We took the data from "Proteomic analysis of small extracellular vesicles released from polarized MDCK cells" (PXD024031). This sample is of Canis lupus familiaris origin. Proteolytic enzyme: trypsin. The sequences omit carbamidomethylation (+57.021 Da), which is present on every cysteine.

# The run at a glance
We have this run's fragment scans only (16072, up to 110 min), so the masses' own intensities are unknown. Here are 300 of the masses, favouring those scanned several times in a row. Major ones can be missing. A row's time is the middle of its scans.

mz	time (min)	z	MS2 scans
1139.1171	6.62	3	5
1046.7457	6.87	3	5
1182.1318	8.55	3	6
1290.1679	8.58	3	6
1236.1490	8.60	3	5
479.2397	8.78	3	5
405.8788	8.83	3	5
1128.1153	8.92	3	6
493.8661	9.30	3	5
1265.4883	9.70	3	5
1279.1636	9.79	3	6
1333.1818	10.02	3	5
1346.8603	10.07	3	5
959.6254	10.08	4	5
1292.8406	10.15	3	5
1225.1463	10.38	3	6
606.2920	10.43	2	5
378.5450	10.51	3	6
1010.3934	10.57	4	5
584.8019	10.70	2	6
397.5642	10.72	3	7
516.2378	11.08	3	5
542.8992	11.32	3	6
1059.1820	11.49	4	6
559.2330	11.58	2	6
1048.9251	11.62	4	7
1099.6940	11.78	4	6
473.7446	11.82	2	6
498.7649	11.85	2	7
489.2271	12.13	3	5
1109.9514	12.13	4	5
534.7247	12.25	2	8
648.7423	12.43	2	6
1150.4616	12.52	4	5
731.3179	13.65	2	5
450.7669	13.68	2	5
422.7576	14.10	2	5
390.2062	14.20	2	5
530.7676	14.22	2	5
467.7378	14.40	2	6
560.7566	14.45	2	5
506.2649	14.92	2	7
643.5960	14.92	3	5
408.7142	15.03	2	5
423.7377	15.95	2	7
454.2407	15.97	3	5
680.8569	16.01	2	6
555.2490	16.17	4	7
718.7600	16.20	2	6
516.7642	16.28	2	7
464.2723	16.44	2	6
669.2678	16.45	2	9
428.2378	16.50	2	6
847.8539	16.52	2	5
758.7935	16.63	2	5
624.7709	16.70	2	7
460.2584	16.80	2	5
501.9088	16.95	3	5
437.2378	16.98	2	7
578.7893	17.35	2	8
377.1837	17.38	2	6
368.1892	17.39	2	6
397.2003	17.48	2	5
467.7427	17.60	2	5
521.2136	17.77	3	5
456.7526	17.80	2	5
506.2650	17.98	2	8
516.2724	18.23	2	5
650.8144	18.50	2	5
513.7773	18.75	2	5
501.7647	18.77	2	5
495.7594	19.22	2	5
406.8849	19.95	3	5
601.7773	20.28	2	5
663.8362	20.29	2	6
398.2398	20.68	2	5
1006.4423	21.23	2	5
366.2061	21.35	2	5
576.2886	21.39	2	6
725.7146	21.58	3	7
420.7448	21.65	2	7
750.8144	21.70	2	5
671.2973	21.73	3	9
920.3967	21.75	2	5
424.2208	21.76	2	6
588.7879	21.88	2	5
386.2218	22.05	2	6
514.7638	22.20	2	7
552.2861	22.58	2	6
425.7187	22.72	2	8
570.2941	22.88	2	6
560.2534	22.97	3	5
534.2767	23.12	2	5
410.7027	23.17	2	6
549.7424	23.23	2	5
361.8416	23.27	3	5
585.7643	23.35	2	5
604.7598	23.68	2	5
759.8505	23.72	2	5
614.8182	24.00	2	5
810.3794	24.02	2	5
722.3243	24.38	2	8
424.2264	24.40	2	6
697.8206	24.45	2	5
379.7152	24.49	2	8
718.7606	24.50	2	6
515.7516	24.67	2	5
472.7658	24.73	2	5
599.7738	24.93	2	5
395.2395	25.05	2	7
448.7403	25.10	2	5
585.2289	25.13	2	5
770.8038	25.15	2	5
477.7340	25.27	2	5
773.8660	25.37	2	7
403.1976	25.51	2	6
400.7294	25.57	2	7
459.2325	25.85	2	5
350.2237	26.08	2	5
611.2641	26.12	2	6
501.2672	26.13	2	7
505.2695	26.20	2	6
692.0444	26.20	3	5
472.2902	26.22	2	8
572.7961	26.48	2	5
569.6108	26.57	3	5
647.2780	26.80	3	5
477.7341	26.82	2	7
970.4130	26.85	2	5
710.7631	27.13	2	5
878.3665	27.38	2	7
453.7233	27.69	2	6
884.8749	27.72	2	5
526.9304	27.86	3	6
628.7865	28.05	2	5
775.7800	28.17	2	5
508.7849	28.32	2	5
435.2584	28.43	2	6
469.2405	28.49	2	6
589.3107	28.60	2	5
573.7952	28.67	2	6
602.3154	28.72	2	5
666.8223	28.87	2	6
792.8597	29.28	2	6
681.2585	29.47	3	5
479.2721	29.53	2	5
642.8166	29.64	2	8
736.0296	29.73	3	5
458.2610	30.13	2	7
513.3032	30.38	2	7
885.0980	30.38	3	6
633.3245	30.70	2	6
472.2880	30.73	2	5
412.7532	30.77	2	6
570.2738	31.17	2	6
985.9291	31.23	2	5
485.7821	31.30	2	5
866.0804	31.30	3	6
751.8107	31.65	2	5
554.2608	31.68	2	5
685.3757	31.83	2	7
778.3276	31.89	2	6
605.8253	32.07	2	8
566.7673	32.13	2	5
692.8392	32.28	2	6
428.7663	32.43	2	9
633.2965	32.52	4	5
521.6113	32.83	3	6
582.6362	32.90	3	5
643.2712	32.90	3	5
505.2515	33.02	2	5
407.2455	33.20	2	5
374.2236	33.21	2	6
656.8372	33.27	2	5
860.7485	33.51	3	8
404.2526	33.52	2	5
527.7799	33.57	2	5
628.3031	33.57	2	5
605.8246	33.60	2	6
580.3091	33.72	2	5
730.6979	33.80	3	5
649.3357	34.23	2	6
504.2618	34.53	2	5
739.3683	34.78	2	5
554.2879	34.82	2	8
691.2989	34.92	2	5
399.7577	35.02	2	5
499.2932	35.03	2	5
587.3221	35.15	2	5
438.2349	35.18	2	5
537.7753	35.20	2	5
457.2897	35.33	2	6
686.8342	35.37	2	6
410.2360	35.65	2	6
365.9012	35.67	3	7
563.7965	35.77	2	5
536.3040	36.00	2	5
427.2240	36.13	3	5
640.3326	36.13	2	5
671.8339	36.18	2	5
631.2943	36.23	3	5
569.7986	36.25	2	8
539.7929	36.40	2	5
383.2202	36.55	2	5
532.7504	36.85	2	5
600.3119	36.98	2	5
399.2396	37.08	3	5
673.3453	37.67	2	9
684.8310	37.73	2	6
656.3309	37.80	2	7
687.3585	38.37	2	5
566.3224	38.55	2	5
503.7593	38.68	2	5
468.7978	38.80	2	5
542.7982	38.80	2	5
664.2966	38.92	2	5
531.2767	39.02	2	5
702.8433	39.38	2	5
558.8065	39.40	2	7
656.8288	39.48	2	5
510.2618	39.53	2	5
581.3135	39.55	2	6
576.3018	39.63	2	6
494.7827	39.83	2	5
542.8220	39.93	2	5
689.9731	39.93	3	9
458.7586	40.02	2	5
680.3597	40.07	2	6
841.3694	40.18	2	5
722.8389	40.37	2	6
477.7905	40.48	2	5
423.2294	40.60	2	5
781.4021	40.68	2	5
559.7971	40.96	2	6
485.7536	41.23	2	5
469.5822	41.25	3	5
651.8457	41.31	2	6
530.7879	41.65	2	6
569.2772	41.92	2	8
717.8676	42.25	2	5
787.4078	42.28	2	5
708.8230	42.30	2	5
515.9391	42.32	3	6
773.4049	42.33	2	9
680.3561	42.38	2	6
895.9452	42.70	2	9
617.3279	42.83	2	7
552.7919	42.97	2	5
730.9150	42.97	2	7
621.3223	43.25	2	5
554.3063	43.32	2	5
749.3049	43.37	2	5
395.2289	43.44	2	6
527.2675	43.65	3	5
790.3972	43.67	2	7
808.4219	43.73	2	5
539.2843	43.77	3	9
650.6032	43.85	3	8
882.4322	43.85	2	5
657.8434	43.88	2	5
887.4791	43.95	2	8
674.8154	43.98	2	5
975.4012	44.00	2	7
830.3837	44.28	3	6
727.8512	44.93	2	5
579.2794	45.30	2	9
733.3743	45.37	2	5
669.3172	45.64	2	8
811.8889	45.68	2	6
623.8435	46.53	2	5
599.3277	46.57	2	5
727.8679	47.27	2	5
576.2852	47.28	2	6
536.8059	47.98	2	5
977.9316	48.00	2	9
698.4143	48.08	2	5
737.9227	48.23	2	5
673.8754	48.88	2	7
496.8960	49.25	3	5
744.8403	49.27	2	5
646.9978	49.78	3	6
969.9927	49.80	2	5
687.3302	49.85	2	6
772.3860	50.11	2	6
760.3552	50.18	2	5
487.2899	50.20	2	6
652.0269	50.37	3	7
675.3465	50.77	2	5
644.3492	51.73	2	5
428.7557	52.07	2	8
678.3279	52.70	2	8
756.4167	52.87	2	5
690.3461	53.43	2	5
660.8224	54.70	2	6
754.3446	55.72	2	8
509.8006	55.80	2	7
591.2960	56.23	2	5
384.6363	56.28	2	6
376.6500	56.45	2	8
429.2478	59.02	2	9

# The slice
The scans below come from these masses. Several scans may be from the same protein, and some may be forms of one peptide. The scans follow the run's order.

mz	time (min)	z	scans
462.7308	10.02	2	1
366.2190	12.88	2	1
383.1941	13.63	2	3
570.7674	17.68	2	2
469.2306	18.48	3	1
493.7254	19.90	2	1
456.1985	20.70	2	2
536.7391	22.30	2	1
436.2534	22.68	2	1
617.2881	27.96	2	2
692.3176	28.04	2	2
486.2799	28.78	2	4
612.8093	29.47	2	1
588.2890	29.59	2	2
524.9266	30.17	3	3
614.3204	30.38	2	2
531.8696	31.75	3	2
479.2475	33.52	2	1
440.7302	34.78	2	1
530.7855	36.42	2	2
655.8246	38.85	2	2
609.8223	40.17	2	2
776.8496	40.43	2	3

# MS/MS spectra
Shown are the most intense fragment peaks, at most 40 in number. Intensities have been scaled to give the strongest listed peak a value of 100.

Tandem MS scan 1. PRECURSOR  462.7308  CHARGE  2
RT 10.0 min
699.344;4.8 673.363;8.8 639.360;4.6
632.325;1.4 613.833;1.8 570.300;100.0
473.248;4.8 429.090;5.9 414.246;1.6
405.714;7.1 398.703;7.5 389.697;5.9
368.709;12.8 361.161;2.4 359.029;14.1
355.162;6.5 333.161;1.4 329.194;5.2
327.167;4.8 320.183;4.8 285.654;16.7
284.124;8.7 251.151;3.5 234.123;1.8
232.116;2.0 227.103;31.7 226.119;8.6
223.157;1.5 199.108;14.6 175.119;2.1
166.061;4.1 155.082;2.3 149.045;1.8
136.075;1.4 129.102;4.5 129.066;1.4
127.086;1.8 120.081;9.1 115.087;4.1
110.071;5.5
Ions assigned: y1 = 175.119 | y3 = 329.194 | y5 = 473.248 | y6 = 570.300 | y6(2+) = 285.654 | y7 = 699.344 | y8(2+) = 398.703 | b2 = 129.066 | b3 = 226.119 | b4 = 355.162 | y8-18(2+) = 389.697 | a4 = 327.167 | int(GP-28) = 127.086 | int(GP) = 155.082 | int(PE-28) = 199.108 | int(PE) = 227.103 | int(GPE) = 284.124
Ranking: {"AGPEPGSPGR": "secure"}
From: VPS37D subunit of ESCRT-I (VPS37D, A0A8C0S8R6)

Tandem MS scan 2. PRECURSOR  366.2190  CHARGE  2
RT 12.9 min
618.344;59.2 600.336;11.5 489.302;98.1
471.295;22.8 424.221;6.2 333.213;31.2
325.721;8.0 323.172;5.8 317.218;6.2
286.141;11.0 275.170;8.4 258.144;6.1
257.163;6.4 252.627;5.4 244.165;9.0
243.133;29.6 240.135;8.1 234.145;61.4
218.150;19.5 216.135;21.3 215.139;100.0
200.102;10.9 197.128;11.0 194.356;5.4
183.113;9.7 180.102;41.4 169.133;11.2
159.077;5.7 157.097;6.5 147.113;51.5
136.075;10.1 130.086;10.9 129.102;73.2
Ions assigned: y1 = 147.113 | y2 = 234.145 | y3 = 333.213 | y5 = 489.302 | y6 = 618.344 | b2 = 243.133 | y1-18 = 129.102 | y1-17 = 130.086 | y2-18 = 216.135 | y5-18 = 471.295 | y6-18 = 600.336 | a2 = 215.139 | int(GV) = 157.097 | int(EGV) = 286.141
Ranking: {"LEGVVSK": "secure"}
From: Ephrin type-A receptor 2 (A0A8C0MYF1)

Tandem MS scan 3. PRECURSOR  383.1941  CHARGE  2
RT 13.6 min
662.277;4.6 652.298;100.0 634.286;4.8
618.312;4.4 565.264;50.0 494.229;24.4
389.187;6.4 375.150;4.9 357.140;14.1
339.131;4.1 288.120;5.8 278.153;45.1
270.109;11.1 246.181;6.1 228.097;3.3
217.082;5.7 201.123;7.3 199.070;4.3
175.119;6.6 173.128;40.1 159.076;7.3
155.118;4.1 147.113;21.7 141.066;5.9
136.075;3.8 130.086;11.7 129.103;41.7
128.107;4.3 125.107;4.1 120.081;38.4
Ions assigned: y1 = 147.113 | y2 = 278.153 | y4 = 494.229 | y5 = 565.264 | y6 = 652.298 | b2 = 201.123 | y1-18 = 129.103 | y1-17 = 130.086 | y3-18 = 389.187 | y6-18 = 634.286 | a2 = 173.128 | int(SA-18) = 141.066 | int(SA) = 159.076 | int(SE-18) = 199.070 | int(SE) = 217.082 | int(ASE-18) = 270.109 | int(ASE) = 288.120 | int(SASE) = 375.150
Ranking: {"LSASEMK": "secure"}
From: Calcium and integrin-binding protein 1 (CIB1, A0A8P0PFJ2)

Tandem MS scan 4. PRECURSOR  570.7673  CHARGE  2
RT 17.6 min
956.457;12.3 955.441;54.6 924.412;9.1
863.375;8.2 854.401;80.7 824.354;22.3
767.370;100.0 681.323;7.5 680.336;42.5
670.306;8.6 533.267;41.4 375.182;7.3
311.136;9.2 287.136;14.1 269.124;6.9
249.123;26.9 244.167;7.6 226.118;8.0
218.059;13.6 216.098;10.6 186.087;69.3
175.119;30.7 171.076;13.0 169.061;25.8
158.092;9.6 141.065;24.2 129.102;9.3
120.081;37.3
Ions assigned: y1 = 175.119 | y4 = 533.267 | y5 = 680.336 | y6 = 767.370 | y7 = 854.401 | y8 = 955.441 | b2 = 186.087 | b3 = 287.136 | y6-18(2+) = 375.182 | b2-17 = 169.061 | b3-18 = 269.124 | a2 = 158.092 | int(NT) = 216.098 | int(FT) = 249.123 | imm(F) = 120.081
Ranking: {"ANTSSFTQER": "secure"}
From: Transmembrane channel-like protein (TMC5, A0A8C0Q0G1)

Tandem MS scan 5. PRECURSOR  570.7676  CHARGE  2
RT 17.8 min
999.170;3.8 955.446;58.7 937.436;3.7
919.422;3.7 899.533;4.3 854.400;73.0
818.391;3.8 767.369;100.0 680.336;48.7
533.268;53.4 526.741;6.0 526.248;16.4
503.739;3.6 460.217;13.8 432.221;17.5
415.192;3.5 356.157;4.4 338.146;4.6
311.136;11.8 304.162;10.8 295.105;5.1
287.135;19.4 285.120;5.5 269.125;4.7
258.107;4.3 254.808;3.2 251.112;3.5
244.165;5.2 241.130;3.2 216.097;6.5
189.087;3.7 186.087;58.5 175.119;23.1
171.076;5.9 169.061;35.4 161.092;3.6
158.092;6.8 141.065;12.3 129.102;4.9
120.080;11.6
Same precursor as scan 4 and at about the same time. Recurring here: that scan's b2, b3, y1, y4, y5, y6, y7 and y8.
Ions assigned: y1 = 175.119 | y2 = 304.162 | y3 = 432.221 | y4 = 533.268 | y5 = 680.336 | y6 = 767.369 | y7 = 854.400 | y8 = 955.446 | b2 = 186.087 | b3 = 287.135 | y3-17 = 415.192 | y8-18 = 937.436 | y9-18(2+) = 526.248 | y9-17(2+) = 526.741 | b2-17 = 169.061 | b3-18 = 269.125 | b4-18 = 356.157 | a2 = 158.092 | int(TS-28) = 161.092 | int(TS-18) = 171.076 | int(TS) = 189.087 | int(NT) = 216.097 | int(QE) = 258.107 | imm(F) = 120.080
Ranking: {"ANTSSFTQER": "secure"}
From: Transmembrane channel-like protein (TMC5, A0A8C0Q0G1)

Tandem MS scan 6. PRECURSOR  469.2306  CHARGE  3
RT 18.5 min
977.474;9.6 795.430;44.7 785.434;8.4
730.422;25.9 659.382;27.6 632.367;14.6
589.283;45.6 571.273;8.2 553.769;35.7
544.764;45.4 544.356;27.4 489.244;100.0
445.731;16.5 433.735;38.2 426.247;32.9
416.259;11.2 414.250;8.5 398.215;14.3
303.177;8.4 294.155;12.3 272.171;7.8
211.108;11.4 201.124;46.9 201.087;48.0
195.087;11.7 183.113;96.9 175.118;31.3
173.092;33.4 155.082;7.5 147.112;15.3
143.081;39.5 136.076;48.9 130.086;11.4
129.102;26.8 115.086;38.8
Ions assigned: y1 = 175.118 | y2 = 303.177 | y3 = 416.259 | y4 = 544.356 | y5 = 659.382 | y6 = 730.422 | y7(2+) = 445.731 | y8 = 977.474 | y8(2+) = 489.244 | y9(2+) = 553.769 | y10(2+) = 589.283 | y9-18(2+) = 544.764 | b2-18 = 211.108 | a2 = 201.124 | int(AE-28) = 173.092 | int(AE) = 201.087
Ranking: {"EVAESCADKLQR": "secure"}
From: VPS37D subunit of ESCRT-I (VPS37D, A0A8C0S8R6)

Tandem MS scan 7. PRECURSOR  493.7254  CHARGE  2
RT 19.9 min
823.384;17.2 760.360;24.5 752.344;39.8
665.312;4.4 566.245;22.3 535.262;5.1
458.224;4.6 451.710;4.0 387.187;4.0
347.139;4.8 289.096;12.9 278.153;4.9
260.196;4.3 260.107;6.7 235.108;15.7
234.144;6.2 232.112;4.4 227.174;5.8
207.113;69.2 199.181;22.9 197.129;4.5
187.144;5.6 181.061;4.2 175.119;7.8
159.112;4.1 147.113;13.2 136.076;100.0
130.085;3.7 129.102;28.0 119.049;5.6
Ions assigned: y1 = 147.113 | y2 = 278.153 | y4 = 566.245 | y5 = 665.312 | y6 = 752.344 | y7 = 823.384 | b2 = 235.108 | y1-18 = 129.102 | y1-17 = 130.085 | a2 = 207.113 | int(VC-28) = 232.112 | int(VC) = 260.107 | int(CQ) = 289.096 | int(SVC) = 347.139 | imm(Y) = 136.076
Ranking: {"YASVCQMK": "secure"}
From: Cation-independent mannose-6-phosphate receptor (IGF2R, B1H0W0)

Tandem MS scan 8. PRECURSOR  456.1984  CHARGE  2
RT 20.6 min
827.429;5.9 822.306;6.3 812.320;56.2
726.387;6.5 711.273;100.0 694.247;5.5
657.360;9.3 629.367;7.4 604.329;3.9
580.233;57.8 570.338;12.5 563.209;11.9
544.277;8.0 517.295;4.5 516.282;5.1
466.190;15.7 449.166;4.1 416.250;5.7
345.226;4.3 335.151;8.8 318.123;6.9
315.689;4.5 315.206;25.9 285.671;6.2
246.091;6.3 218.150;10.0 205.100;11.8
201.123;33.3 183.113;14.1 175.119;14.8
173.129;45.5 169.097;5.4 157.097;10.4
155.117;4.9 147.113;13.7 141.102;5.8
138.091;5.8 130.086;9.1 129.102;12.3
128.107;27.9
Ions assigned: y1 = 175.119 | y2 = 335.151 | y3 = 466.190 | y4 = 580.233 | y5 = 711.273 | y6 = 812.320 | b2 = 201.123 | y2-17 = 318.123 | y3-17 = 449.166 | y4-17 = 563.209 | y5-17 = 694.247 | b2-18 = 183.113 | a2 = 173.129 | int(MN) = 246.091
Ranking: {"VTMNMCR": "secure"}
From: Alpha-2-macroglobulin (A2M, Q7SIH1, Bos taurus), a common contaminant

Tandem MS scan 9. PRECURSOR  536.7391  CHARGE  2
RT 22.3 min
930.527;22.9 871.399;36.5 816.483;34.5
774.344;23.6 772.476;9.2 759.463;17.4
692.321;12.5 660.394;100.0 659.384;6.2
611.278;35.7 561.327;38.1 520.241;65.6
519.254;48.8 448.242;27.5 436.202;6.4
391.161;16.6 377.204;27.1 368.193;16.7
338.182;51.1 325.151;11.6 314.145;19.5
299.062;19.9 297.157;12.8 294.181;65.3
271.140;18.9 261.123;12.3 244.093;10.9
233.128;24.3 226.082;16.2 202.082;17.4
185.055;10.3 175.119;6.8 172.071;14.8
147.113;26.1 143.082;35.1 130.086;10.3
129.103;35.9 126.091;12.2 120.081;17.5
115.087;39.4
Ions assigned: y1 = 175.119 | y2 = 338.182 | y5 = 611.278 | y6 = 774.344 | y7 = 871.399 | y7(2+) = 436.202 | b2 = 202.082 | b2-17 = 185.055 | a3 = 271.140
Ranking: {"SNPYSADYR": "secure"}
From: Transmembrane channel-like protein (TMC5, A0A8C0Q0G1)
Another precursor seems to contribute: AANGVVLATEK/2 at m/z 536.80, with b2 = 143.082 | y1 = 147.113 | b4 = 314.145 | y3 = 377.204 | y4 = 448.242 | y5 = 561.327 | y6 = 660.394 | y7 = 759.463 | y8 = 816.483 | y9 = 930.527

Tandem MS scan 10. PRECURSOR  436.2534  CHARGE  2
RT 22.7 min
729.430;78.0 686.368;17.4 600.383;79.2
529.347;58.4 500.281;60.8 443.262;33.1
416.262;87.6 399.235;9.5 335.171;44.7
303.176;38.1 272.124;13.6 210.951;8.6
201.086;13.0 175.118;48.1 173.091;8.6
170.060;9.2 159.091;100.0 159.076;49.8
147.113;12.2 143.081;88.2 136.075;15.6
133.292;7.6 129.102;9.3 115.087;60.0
Ions assigned: y1 = 175.118 | y2 = 303.176 | y3 = 416.262 | y4 = 529.347 | y5 = 600.383 | y6 = 729.430 | b2 = 143.081 | b3 = 272.124 | y3-17 = 399.235 | a2 = 115.087 | int(AE-28) = 173.091 | int(AE) = 201.086
Ranking: {"AAEAILQR": "secure"}
From: Rabankyrin-5 (A0A8C0TK01)

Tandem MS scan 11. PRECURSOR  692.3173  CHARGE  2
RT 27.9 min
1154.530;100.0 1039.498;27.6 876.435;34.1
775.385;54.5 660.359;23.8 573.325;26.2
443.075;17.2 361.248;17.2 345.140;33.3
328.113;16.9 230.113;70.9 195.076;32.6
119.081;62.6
Ions assigned: y3 = 361.248 | y5 = 573.325 | y6 = 660.359 | y7 = 775.385 | y8 = 876.435 | y9 = 1039.498 | y10 = 1154.530 | b2 = 230.113 | b3 = 345.140 | b3-17 = 328.113
Ranking: {"TQDYTDSPDTLK": "secure"}
From: Transmembrane channel-like protein (TMC5, A0A8C0Q0G1)

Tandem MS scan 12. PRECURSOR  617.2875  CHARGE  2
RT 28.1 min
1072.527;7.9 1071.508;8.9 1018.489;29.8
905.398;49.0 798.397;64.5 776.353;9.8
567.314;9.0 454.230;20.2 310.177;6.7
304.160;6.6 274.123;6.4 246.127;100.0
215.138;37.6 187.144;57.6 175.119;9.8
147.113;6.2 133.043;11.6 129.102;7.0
Ions assigned: no ion series assigned
Ranking: none found

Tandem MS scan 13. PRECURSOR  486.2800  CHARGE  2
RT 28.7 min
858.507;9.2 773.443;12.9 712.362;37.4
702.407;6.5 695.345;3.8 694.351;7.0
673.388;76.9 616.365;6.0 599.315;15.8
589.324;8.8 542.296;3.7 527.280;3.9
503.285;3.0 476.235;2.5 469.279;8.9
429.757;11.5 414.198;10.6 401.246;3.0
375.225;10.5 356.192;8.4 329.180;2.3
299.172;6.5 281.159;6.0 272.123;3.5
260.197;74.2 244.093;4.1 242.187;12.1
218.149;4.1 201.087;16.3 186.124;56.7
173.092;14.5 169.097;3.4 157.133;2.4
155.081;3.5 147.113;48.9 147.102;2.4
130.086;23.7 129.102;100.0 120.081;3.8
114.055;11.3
Ions assigned: y1 = 147.113 | y2 = 260.197 | y3 = 375.225 | y4 = 503.285 | y5 = 616.365 | y6 = 673.388 | y7(2+) = 401.246 | y8 = 858.507 | y8(2+) = 429.757 | b1 = 114.055 | b3 = 299.172 | b4 = 356.192 | b5 = 469.279 | b7 = 712.362 | y1-18 = 129.102 | y1-17 = 130.086 | y2-18 = 242.187 | b3-18 = 281.159 | b7-18 = 694.351 | b7-17 = 695.345 | int(GK) = 186.124 | int(QD) = 244.093 | int(GLQD) = 414.198
Ranking: {"[+42.0106]-AGKGLQDLK": "secure"}
From: Adiposis regulatory factor (ADIRF, A0A8C0R9M3)

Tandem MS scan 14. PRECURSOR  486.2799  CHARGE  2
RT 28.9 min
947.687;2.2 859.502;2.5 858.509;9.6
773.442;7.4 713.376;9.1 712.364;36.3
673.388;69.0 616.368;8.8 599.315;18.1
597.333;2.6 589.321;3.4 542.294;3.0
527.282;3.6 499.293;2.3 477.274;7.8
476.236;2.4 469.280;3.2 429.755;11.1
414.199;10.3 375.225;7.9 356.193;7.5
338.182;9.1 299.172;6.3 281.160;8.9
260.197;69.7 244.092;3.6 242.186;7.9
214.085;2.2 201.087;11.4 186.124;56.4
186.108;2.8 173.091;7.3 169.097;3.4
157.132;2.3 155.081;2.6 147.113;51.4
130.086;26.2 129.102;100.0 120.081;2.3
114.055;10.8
Same precursor as scan 13 and at about the same time. Recurring here: that scan's b7, y1, y2, y3, y5, y6, y8 and y8(2+).
Ions assigned: y1 = 147.113 | y2 = 260.197 | y3 = 375.225 | y5 = 616.368 | y6 = 673.388 | y8 = 858.509 | y8(2+) = 429.755 | b1 = 114.055 | b3 = 299.172 | b4 = 356.193 | b5 = 469.280 | b6 = 597.333 | b7 = 712.364 | y1-18 = 129.102 | y1-17 = 130.086 | y2-18 = 242.186 | b3-18 = 281.160 | b4-18 = 338.182 | precursor-18(2+) = 477.274 | int(GK) = 186.124 | int(QD) = 244.092 | int(GLQD) = 414.199
Ranking: {"[+42.0106]-AGKGLQDLK": "secure"}
From: Adiposis regulatory factor (ADIRF, A0A8C0R9M3)

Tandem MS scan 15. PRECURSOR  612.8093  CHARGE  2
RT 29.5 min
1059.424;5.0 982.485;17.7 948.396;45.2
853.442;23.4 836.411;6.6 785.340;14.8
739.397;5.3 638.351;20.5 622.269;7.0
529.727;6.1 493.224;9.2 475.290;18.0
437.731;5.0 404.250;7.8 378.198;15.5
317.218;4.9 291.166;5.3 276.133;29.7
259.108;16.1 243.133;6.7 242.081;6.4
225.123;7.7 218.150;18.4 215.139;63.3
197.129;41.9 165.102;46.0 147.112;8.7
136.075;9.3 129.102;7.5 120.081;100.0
Ions assigned: y1 = 147.112 | y2 = 218.150 | y3 = 317.218 | y4 = 404.250 | y5 = 475.290 | y6 = 638.351 | y7 = 739.397 | y8 = 853.442 | y9 = 982.485 | b2 = 243.133 | y1-18 = 129.102 | y8-17 = 836.411 | b2-18 = 225.123 | a2 = 215.139 | imm(Y) = 136.075
Ranking: {"EIENTYASVAK": "secure"}
From: Chloride intracellular channel protein (CLIC2, A0A8C0TF26)
Another precursor seems to contribute: FQYYEDSSGK/2 at m/z 612.26, with b2 = 276.133 | y3 = 291.166 | y4 = 378.198 | y5 = 493.224 | y6 = 622.269 | y8 = 948.396

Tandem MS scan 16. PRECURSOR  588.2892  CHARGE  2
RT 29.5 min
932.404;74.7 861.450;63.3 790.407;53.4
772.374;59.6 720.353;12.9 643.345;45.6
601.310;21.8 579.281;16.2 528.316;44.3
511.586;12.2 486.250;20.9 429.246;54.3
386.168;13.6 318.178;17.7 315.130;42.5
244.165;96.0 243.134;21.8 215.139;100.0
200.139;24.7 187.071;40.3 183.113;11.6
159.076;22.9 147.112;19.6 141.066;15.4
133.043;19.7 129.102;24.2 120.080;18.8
Ions assigned: y1 = 147.112 | y2 = 244.165 | y4 = 429.246 | y5 = 528.316 | y6 = 643.345 | y7 = 790.407 | y8 = 861.450 | b2 = 187.071 | b3 = 315.130 | b4 = 386.168 | b9 = 932.404 | y1-18 = 129.102 | y9-18(2+) = 486.250 | a2 = 159.076 | precursor-18(2+) = 579.281 | imm(F) = 120.080
Ranking: {"GEQAFDVGQPK": "secure"}
From: Cation-independent mannose-6-phosphate receptor (IGF2R, B1H0W0)

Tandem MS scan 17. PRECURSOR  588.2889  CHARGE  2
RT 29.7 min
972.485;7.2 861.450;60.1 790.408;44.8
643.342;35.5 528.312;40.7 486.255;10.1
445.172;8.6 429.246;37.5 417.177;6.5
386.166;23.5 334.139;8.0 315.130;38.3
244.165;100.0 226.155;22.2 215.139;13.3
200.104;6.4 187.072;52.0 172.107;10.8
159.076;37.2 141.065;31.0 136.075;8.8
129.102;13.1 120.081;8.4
Same precursor as scan 16 and at about the same time. The peaks in common include that scan's b3, b4, y2, y4, y5, y6, y7 and y8.
Ions assigned: y2 = 244.165 | y4 = 429.246 | y5 = 528.312 | y6 = 643.342 | y7 = 790.408 | y8 = 861.450 | b2 = 187.072 | b3 = 315.130 | b4 = 386.166 | y1-18 = 129.102 | y2-18 = 226.155 | y9-17 = 972.485 | y9-18(2+) = 486.255 | a2 = 159.076 | int(QA-28) = 172.107 | int(QA) = 200.104 | int(AFD) = 334.139 | imm(F) = 120.081
Ranking: {"GEQAFDVGQPK": "secure"}
From: Cation-independent mannose-6-phosphate receptor (IGF2R, B1H0W0)

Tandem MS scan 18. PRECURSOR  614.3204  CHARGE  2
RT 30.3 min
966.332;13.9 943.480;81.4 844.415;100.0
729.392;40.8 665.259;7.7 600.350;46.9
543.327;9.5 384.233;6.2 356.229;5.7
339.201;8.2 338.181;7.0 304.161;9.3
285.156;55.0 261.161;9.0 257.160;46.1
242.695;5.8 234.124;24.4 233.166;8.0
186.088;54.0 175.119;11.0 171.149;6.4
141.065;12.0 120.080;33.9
Ions assigned: y1 = 175.119 | y5 = 543.327 | y6 = 600.350 | y7 = 729.392 | y8 = 844.415 | y9 = 943.480 | b3 = 186.088 | b4 = 285.156 | a4 = 257.160
Ranking: {"GGAVVDEGPTGIR": "secure"}
From: Solute carrier family 16 member 3 (SLC16A3, A0A8C0Q7J2)

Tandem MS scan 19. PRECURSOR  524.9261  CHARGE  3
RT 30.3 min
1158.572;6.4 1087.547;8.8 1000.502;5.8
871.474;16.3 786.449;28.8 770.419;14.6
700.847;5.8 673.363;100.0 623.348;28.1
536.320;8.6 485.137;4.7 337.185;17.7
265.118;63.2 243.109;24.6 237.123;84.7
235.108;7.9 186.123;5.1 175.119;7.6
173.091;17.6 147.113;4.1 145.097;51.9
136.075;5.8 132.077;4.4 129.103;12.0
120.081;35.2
Ions assigned: y1 = 147.113 | y5 = 536.320 | y6 = 623.348 | y7 = 770.419 | y8 = 871.474 | y9 = 1000.502 | y10 = 1087.547 | y11 = 1158.572 | y13(2+) = 700.847 | b2 = 173.091 | y1-18 = 129.103 | a2 = 145.097 | imm(F) = 120.081
Ranking: {"TANQASETFSGFGKK": "secure"}
From: Adiposis regulatory factor (ADIRF, A0A8C0R9M3)

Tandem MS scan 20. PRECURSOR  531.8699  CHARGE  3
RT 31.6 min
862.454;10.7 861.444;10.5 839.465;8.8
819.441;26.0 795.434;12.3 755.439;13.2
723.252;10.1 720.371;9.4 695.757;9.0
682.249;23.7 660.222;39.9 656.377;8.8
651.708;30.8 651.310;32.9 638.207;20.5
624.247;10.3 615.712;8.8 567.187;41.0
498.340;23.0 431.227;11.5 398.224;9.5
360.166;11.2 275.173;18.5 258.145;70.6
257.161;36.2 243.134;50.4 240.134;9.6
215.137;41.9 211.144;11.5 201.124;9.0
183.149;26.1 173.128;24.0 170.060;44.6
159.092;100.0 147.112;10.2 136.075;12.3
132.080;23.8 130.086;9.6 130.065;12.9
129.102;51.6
Ions assigned: no ion series assigned
Ranking: not identified

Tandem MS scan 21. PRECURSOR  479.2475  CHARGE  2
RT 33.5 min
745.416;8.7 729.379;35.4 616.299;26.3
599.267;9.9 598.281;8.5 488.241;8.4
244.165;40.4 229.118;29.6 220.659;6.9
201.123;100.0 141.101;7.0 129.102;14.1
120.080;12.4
Ions assigned: y2 = 244.165 | y4 = 488.241 | y5 = 616.299 | y6 = 729.379 | b2 = 229.118 | y1-18 = 129.102 | y5-18 = 598.281 | y5-17 = 599.267 | a2 = 201.123
Ranking: {"DLLQDEPK": "secure"}
From: VPS37D subunit of ESCRT-I (VPS37D, A0A8C0S8R6)

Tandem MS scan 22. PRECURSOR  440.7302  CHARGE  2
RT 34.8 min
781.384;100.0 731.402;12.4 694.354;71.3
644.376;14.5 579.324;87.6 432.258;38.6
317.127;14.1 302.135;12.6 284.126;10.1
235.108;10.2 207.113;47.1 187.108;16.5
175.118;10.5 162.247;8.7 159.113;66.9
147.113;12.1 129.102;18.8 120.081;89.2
Ions assigned: y1 = 175.118 | y4 = 432.258 | y5 = 579.324 | y6 = 694.354 | y7 = 781.384 | b2 = 187.108 | b3 = 302.135 | b3-18 = 284.126 | a2 = 159.113 | imm(F) = 120.081
Ranking: {"VSDFGLSR": "secure"}
From: Ephrin type-A receptor 2 (A0A8C0MYF1)

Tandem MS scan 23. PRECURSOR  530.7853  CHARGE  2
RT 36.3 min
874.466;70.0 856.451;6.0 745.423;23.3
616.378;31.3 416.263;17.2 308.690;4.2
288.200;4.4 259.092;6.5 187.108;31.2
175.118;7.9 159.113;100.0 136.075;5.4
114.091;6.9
Ions assigned: y1 = 175.118 | y2 = 288.200 | y3 = 416.263 | y5 = 616.378 | y5(2+) = 308.690 | y6 = 745.423 | y7 = 874.466 | b2 = 187.108 | y7-18 = 856.451 | a2 = 159.113 | int(EE) = 259.092
Ranking: {"SVEESLQIR": "secure"}
From: Calcium and integrin-binding protein 1 (CIB1, A0A8P0PFJ2)

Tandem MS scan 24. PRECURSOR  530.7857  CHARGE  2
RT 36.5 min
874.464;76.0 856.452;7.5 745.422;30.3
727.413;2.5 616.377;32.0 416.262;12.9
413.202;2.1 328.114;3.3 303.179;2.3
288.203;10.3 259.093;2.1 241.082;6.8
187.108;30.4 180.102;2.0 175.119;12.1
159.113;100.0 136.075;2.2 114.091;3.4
The same precursor as scan 23 and at about the same time. Shared peaks include scan 23's b2, y1, y2, y3, y5, y6 and y7.
Ions assigned: y1 = 175.119 | y2 = 288.203 | y3 = 416.262 | y5 = 616.377 | y6 = 745.422 | y7 = 874.464 | b2 = 187.108 | y6-18 = 727.413 | y7-18 = 856.452 | a2 = 159.113 | int(EE-18) = 241.082 | int(EE) = 259.093
Ranking: {"SVEESLQIR": "secure"}
From: Calcium and integrin-binding protein 1 (CIB1, A0A8P0PFJ2)

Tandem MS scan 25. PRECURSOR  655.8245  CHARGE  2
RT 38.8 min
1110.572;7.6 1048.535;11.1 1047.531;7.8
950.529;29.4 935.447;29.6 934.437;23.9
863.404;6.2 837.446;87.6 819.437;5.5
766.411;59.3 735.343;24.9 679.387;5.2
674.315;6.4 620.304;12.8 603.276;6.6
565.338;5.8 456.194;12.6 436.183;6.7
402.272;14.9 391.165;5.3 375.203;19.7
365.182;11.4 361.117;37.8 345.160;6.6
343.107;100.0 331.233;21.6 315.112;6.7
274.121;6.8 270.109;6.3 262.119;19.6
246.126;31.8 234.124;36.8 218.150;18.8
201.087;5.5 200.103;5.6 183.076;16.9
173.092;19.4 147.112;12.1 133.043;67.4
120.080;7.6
Ions assigned: y1 = 147.112 | y2 = 218.150 | y3 = 331.233 | y4 = 402.272 | y5 = 565.338 | y7 = 766.411 | y8 = 837.446 | y9 = 950.529 | y10 = 1110.572 | b2 = 201.087 | b3 = 361.117 | y8-18 = 819.437 | b2-18 = 183.076 | b3-18 = 343.107 | b4-18 = 456.194 | a2 = 173.092 | int(CL-28) = 246.126 | int(CL) = 274.121 | int(ACL) = 345.160 | int(ASNY) = 436.183 | imm(C(cam)) = 133.043
Ranking: {"EACLASNYALAK": "secure"}
From: VPS37D subunit of ESCRT-I (VPS37D, A0A8C0S8R6)
Another precursor seems to contribute: NFIAQGPYENR/2 at m/z 654.82, with b2 = 262.119 | b3 = 375.203 | y6 = 735.343 | y7 = 863.404 | y8 = 934.437

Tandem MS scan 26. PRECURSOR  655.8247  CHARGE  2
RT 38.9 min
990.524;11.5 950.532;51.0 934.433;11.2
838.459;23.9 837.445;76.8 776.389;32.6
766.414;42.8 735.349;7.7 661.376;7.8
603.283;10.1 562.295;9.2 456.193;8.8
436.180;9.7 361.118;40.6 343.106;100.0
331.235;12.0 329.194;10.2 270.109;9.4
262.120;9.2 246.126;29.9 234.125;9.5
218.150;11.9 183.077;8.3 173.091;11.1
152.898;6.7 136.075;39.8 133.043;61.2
The same precursor as scan 25 and at about the same time. The peaks in common include that scan's b3, y2, y3, y7, y8 and y9.
Ions assigned: y2 = 218.150 | y3 = 331.235 | y7 = 766.414 | y8 = 837.445 | y9 = 950.532 | b3 = 361.118 | b2-18 = 183.077 | b3-18 = 343.106 | b4-18 = 456.193 | a2 = 173.091 | int(ASNY) = 436.180 | imm(C(cam)) = 133.043 | imm(Y) = 136.075
Ranking: {"EACLASNYALAK": "probable"}
From: VPS37D subunit of ESCRT-I (VPS37D, A0A8C0S8R6)

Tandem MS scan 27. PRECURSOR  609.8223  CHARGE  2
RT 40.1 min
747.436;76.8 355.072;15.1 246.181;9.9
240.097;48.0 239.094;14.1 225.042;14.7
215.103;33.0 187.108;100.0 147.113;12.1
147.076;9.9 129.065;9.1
Ions assigned: y1 = 147.113 | y2 = 246.181 | y7 = 747.436 | b2 = 215.103 | a2 = 187.108 | int(GA) = 129.065
Ranking: {"DVEQPGALYVK": "probable"}
From: Transmembrane channel-like protein (TMC5, A0A8C0Q0G1)

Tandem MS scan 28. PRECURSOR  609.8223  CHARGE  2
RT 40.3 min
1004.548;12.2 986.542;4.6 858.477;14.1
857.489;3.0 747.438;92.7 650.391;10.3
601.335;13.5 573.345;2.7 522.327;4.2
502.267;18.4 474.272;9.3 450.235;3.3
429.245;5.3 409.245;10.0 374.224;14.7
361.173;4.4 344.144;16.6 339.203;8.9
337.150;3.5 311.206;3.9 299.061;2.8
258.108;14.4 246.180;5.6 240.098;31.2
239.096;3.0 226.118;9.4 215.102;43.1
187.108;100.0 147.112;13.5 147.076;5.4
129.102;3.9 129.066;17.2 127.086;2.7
The same precursor as scan 27 and at about the same time. The peaks in common include that scan's b2, y1, y2 and y7.
Ions assigned: y1 = 147.112 | y2 = 246.180 | y3 = 409.245 | y4 = 522.327 | y6 = 650.391 | y7 = 747.438 | y7(2+) = 374.224 | y9 = 1004.548 | b2 = 215.102 | b3 = 344.144 | y1-18 = 129.102 | y8-17 = 858.477 | y9-18 = 986.542 | a2 = 187.108 | int(GA) = 129.066 | int(QP) = 226.118 | int(EQ-18) = 240.098 | int(EQ) = 258.108 | int(PGAL) = 339.203 | int(PGALY) = 502.267 | int(PGALYV) = 601.335
Ranking: {"DVEQPGALYVK": "secure"}
From: Transmembrane channel-like protein (TMC5, A0A8C0Q0G1)

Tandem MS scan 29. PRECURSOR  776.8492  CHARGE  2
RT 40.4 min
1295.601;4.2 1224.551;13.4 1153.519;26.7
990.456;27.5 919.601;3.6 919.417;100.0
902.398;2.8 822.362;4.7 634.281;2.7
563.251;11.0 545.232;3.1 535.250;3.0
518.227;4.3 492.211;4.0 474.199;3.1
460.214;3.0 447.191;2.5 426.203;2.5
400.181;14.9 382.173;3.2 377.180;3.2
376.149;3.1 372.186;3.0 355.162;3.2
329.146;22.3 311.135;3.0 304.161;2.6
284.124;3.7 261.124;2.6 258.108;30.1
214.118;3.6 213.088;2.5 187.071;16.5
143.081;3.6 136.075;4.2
Ions assigned: y2 = 304.161 | y6 = 822.362 | y7 = 919.417 | y7(2+) = 460.214 | y8 = 990.456 | y9 = 1153.519 | y10 = 1224.551 | y11 = 1295.601 | b2 = 187.071 | b3 = 258.108 | b4 = 329.146 | b5 = 400.181 | b6 = 563.251 | b7 = 634.281 | y7-17 = 902.398 | b4-18 = 311.135 | b5-18 = 382.173 | b6-18 = 545.232 | a5 = 372.186 | a6 = 535.250 | int(AA) = 143.081 | int(AAA) = 214.118 | int(AAAY) = 377.180 | imm(Y) = 136.075
Ranking: {"DAAAAYAPPEYEER": "secure"}
From: Olfactomedin-like domain-containing protein (A0A8C0PCK3)

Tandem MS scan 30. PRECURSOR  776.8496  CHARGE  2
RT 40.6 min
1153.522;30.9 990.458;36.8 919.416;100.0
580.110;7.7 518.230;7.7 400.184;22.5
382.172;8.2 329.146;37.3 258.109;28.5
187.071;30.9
The same precursor as scan 29 and at about the same time. Shared peaks include scan 29's b2, b3, b4, b5, y7, y8 and y9.
Ions assigned: y7 = 919.416 | y8 = 990.458 | y9 = 1153.522 | b2 = 187.071 | b3 = 258.109 | b4 = 329.146 | b5 = 400.184 | b5-18 = 382.172
Ranking: {"DAAAAYAPPEYEER": "probable"}
From: Olfactomedin-like domain-containing protein (A0A8C0PCK3)

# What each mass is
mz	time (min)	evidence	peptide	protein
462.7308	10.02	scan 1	AGPEPGSPGR	VPS37D
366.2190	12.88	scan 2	LEGVVSK	Ephrin type-A receptor 2 (A0A8C0MYF1)
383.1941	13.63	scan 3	LSASEMK	CIB1
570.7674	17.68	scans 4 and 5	ANTSSFTQER	TMC5
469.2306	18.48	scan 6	EVAESCADKLQR	VPS37D
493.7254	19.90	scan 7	YASVCQMK	IGF2R
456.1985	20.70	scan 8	VTMNMCR	A2M of Bos taurus, a contaminant
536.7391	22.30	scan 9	SNPYSADYR	TMC5
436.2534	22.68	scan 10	AAEAILQR	Rabankyrin-5 (A0A8C0TK01)
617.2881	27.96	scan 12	unknown	-
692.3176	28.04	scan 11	TQDYTDSPDTLK	TMC5
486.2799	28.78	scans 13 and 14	[+42.0106]-AGKGLQDLK	ADIRF
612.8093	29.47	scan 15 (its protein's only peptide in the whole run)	EIENTYASVAK	CLIC2 (rests on one peptide)
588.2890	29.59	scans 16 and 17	GEQAFDVGQPK	IGF2R
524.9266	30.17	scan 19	TANQASETFSGFGKK	ADIRF
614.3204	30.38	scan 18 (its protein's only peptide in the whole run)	GGAVVDEGPTGIR	SLC16A3 (rests on one peptide)
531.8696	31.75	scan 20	unknown	-
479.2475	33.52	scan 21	DLLQDEPK	VPS37D
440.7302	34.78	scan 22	VSDFGLSR	Ephrin type-A receptor 2 (A0A8C0MYF1)
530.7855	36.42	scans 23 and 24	SVEESLQIR	CIB1
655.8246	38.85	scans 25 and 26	EACLASNYALAK	VPS37D
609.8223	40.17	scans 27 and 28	DVEQPGALYVK	TMC5
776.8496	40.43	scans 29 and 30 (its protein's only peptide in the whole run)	DAAAAYAPPEYEER	Olfactomedin-like domain-containing protein (A0A8C0PCK3) (rests on one peptide)

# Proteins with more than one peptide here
- Scans 1, 6, 21, 25 and 26: 4 peptides of VPS37D subunit of ESCRT-I (VPS37D, A0A8C0S8R6). These scans cover residues 9-18, 29-36, 55-66 and 91-102 of its 251 residues.
- Scans 2 and 22: 2 peptides of Ephrin type-A receptor 2 (A0A8C0MYF1). These scans cover residues 810-816 and 887-894 of its 1108 residues.
- Scans 3, 23 and 24: 2 peptides of Calcium and integrin-binding protein 1 (CIB1, A0A8P0PFJ2). These scans cover residues 109-117 and 209-215 of its 256 residues.
- Scans 4, 5, 9, 11, 27 and 28: 4 peptides of Transmembrane channel-like protein (TMC5, A0A8C0Q0G1). These scans cover residues 32-43, 52-60, 957-966 and 968-978 of its 999 residues.
- Scans 7, 16 and 17: 2 peptides of Cation-independent mannose-6-phosphate receptor (IGF2R, B1H0W0). These scans cover residues 240-250 and 829-836 of its 2497 residues.
- Scans 13, 14 and 19: 2 peptides of Adiposis regulatory factor (ADIRF, A0A8C0R9M3). These scans cover residues 2-10 and 57-71 of its 76 residues.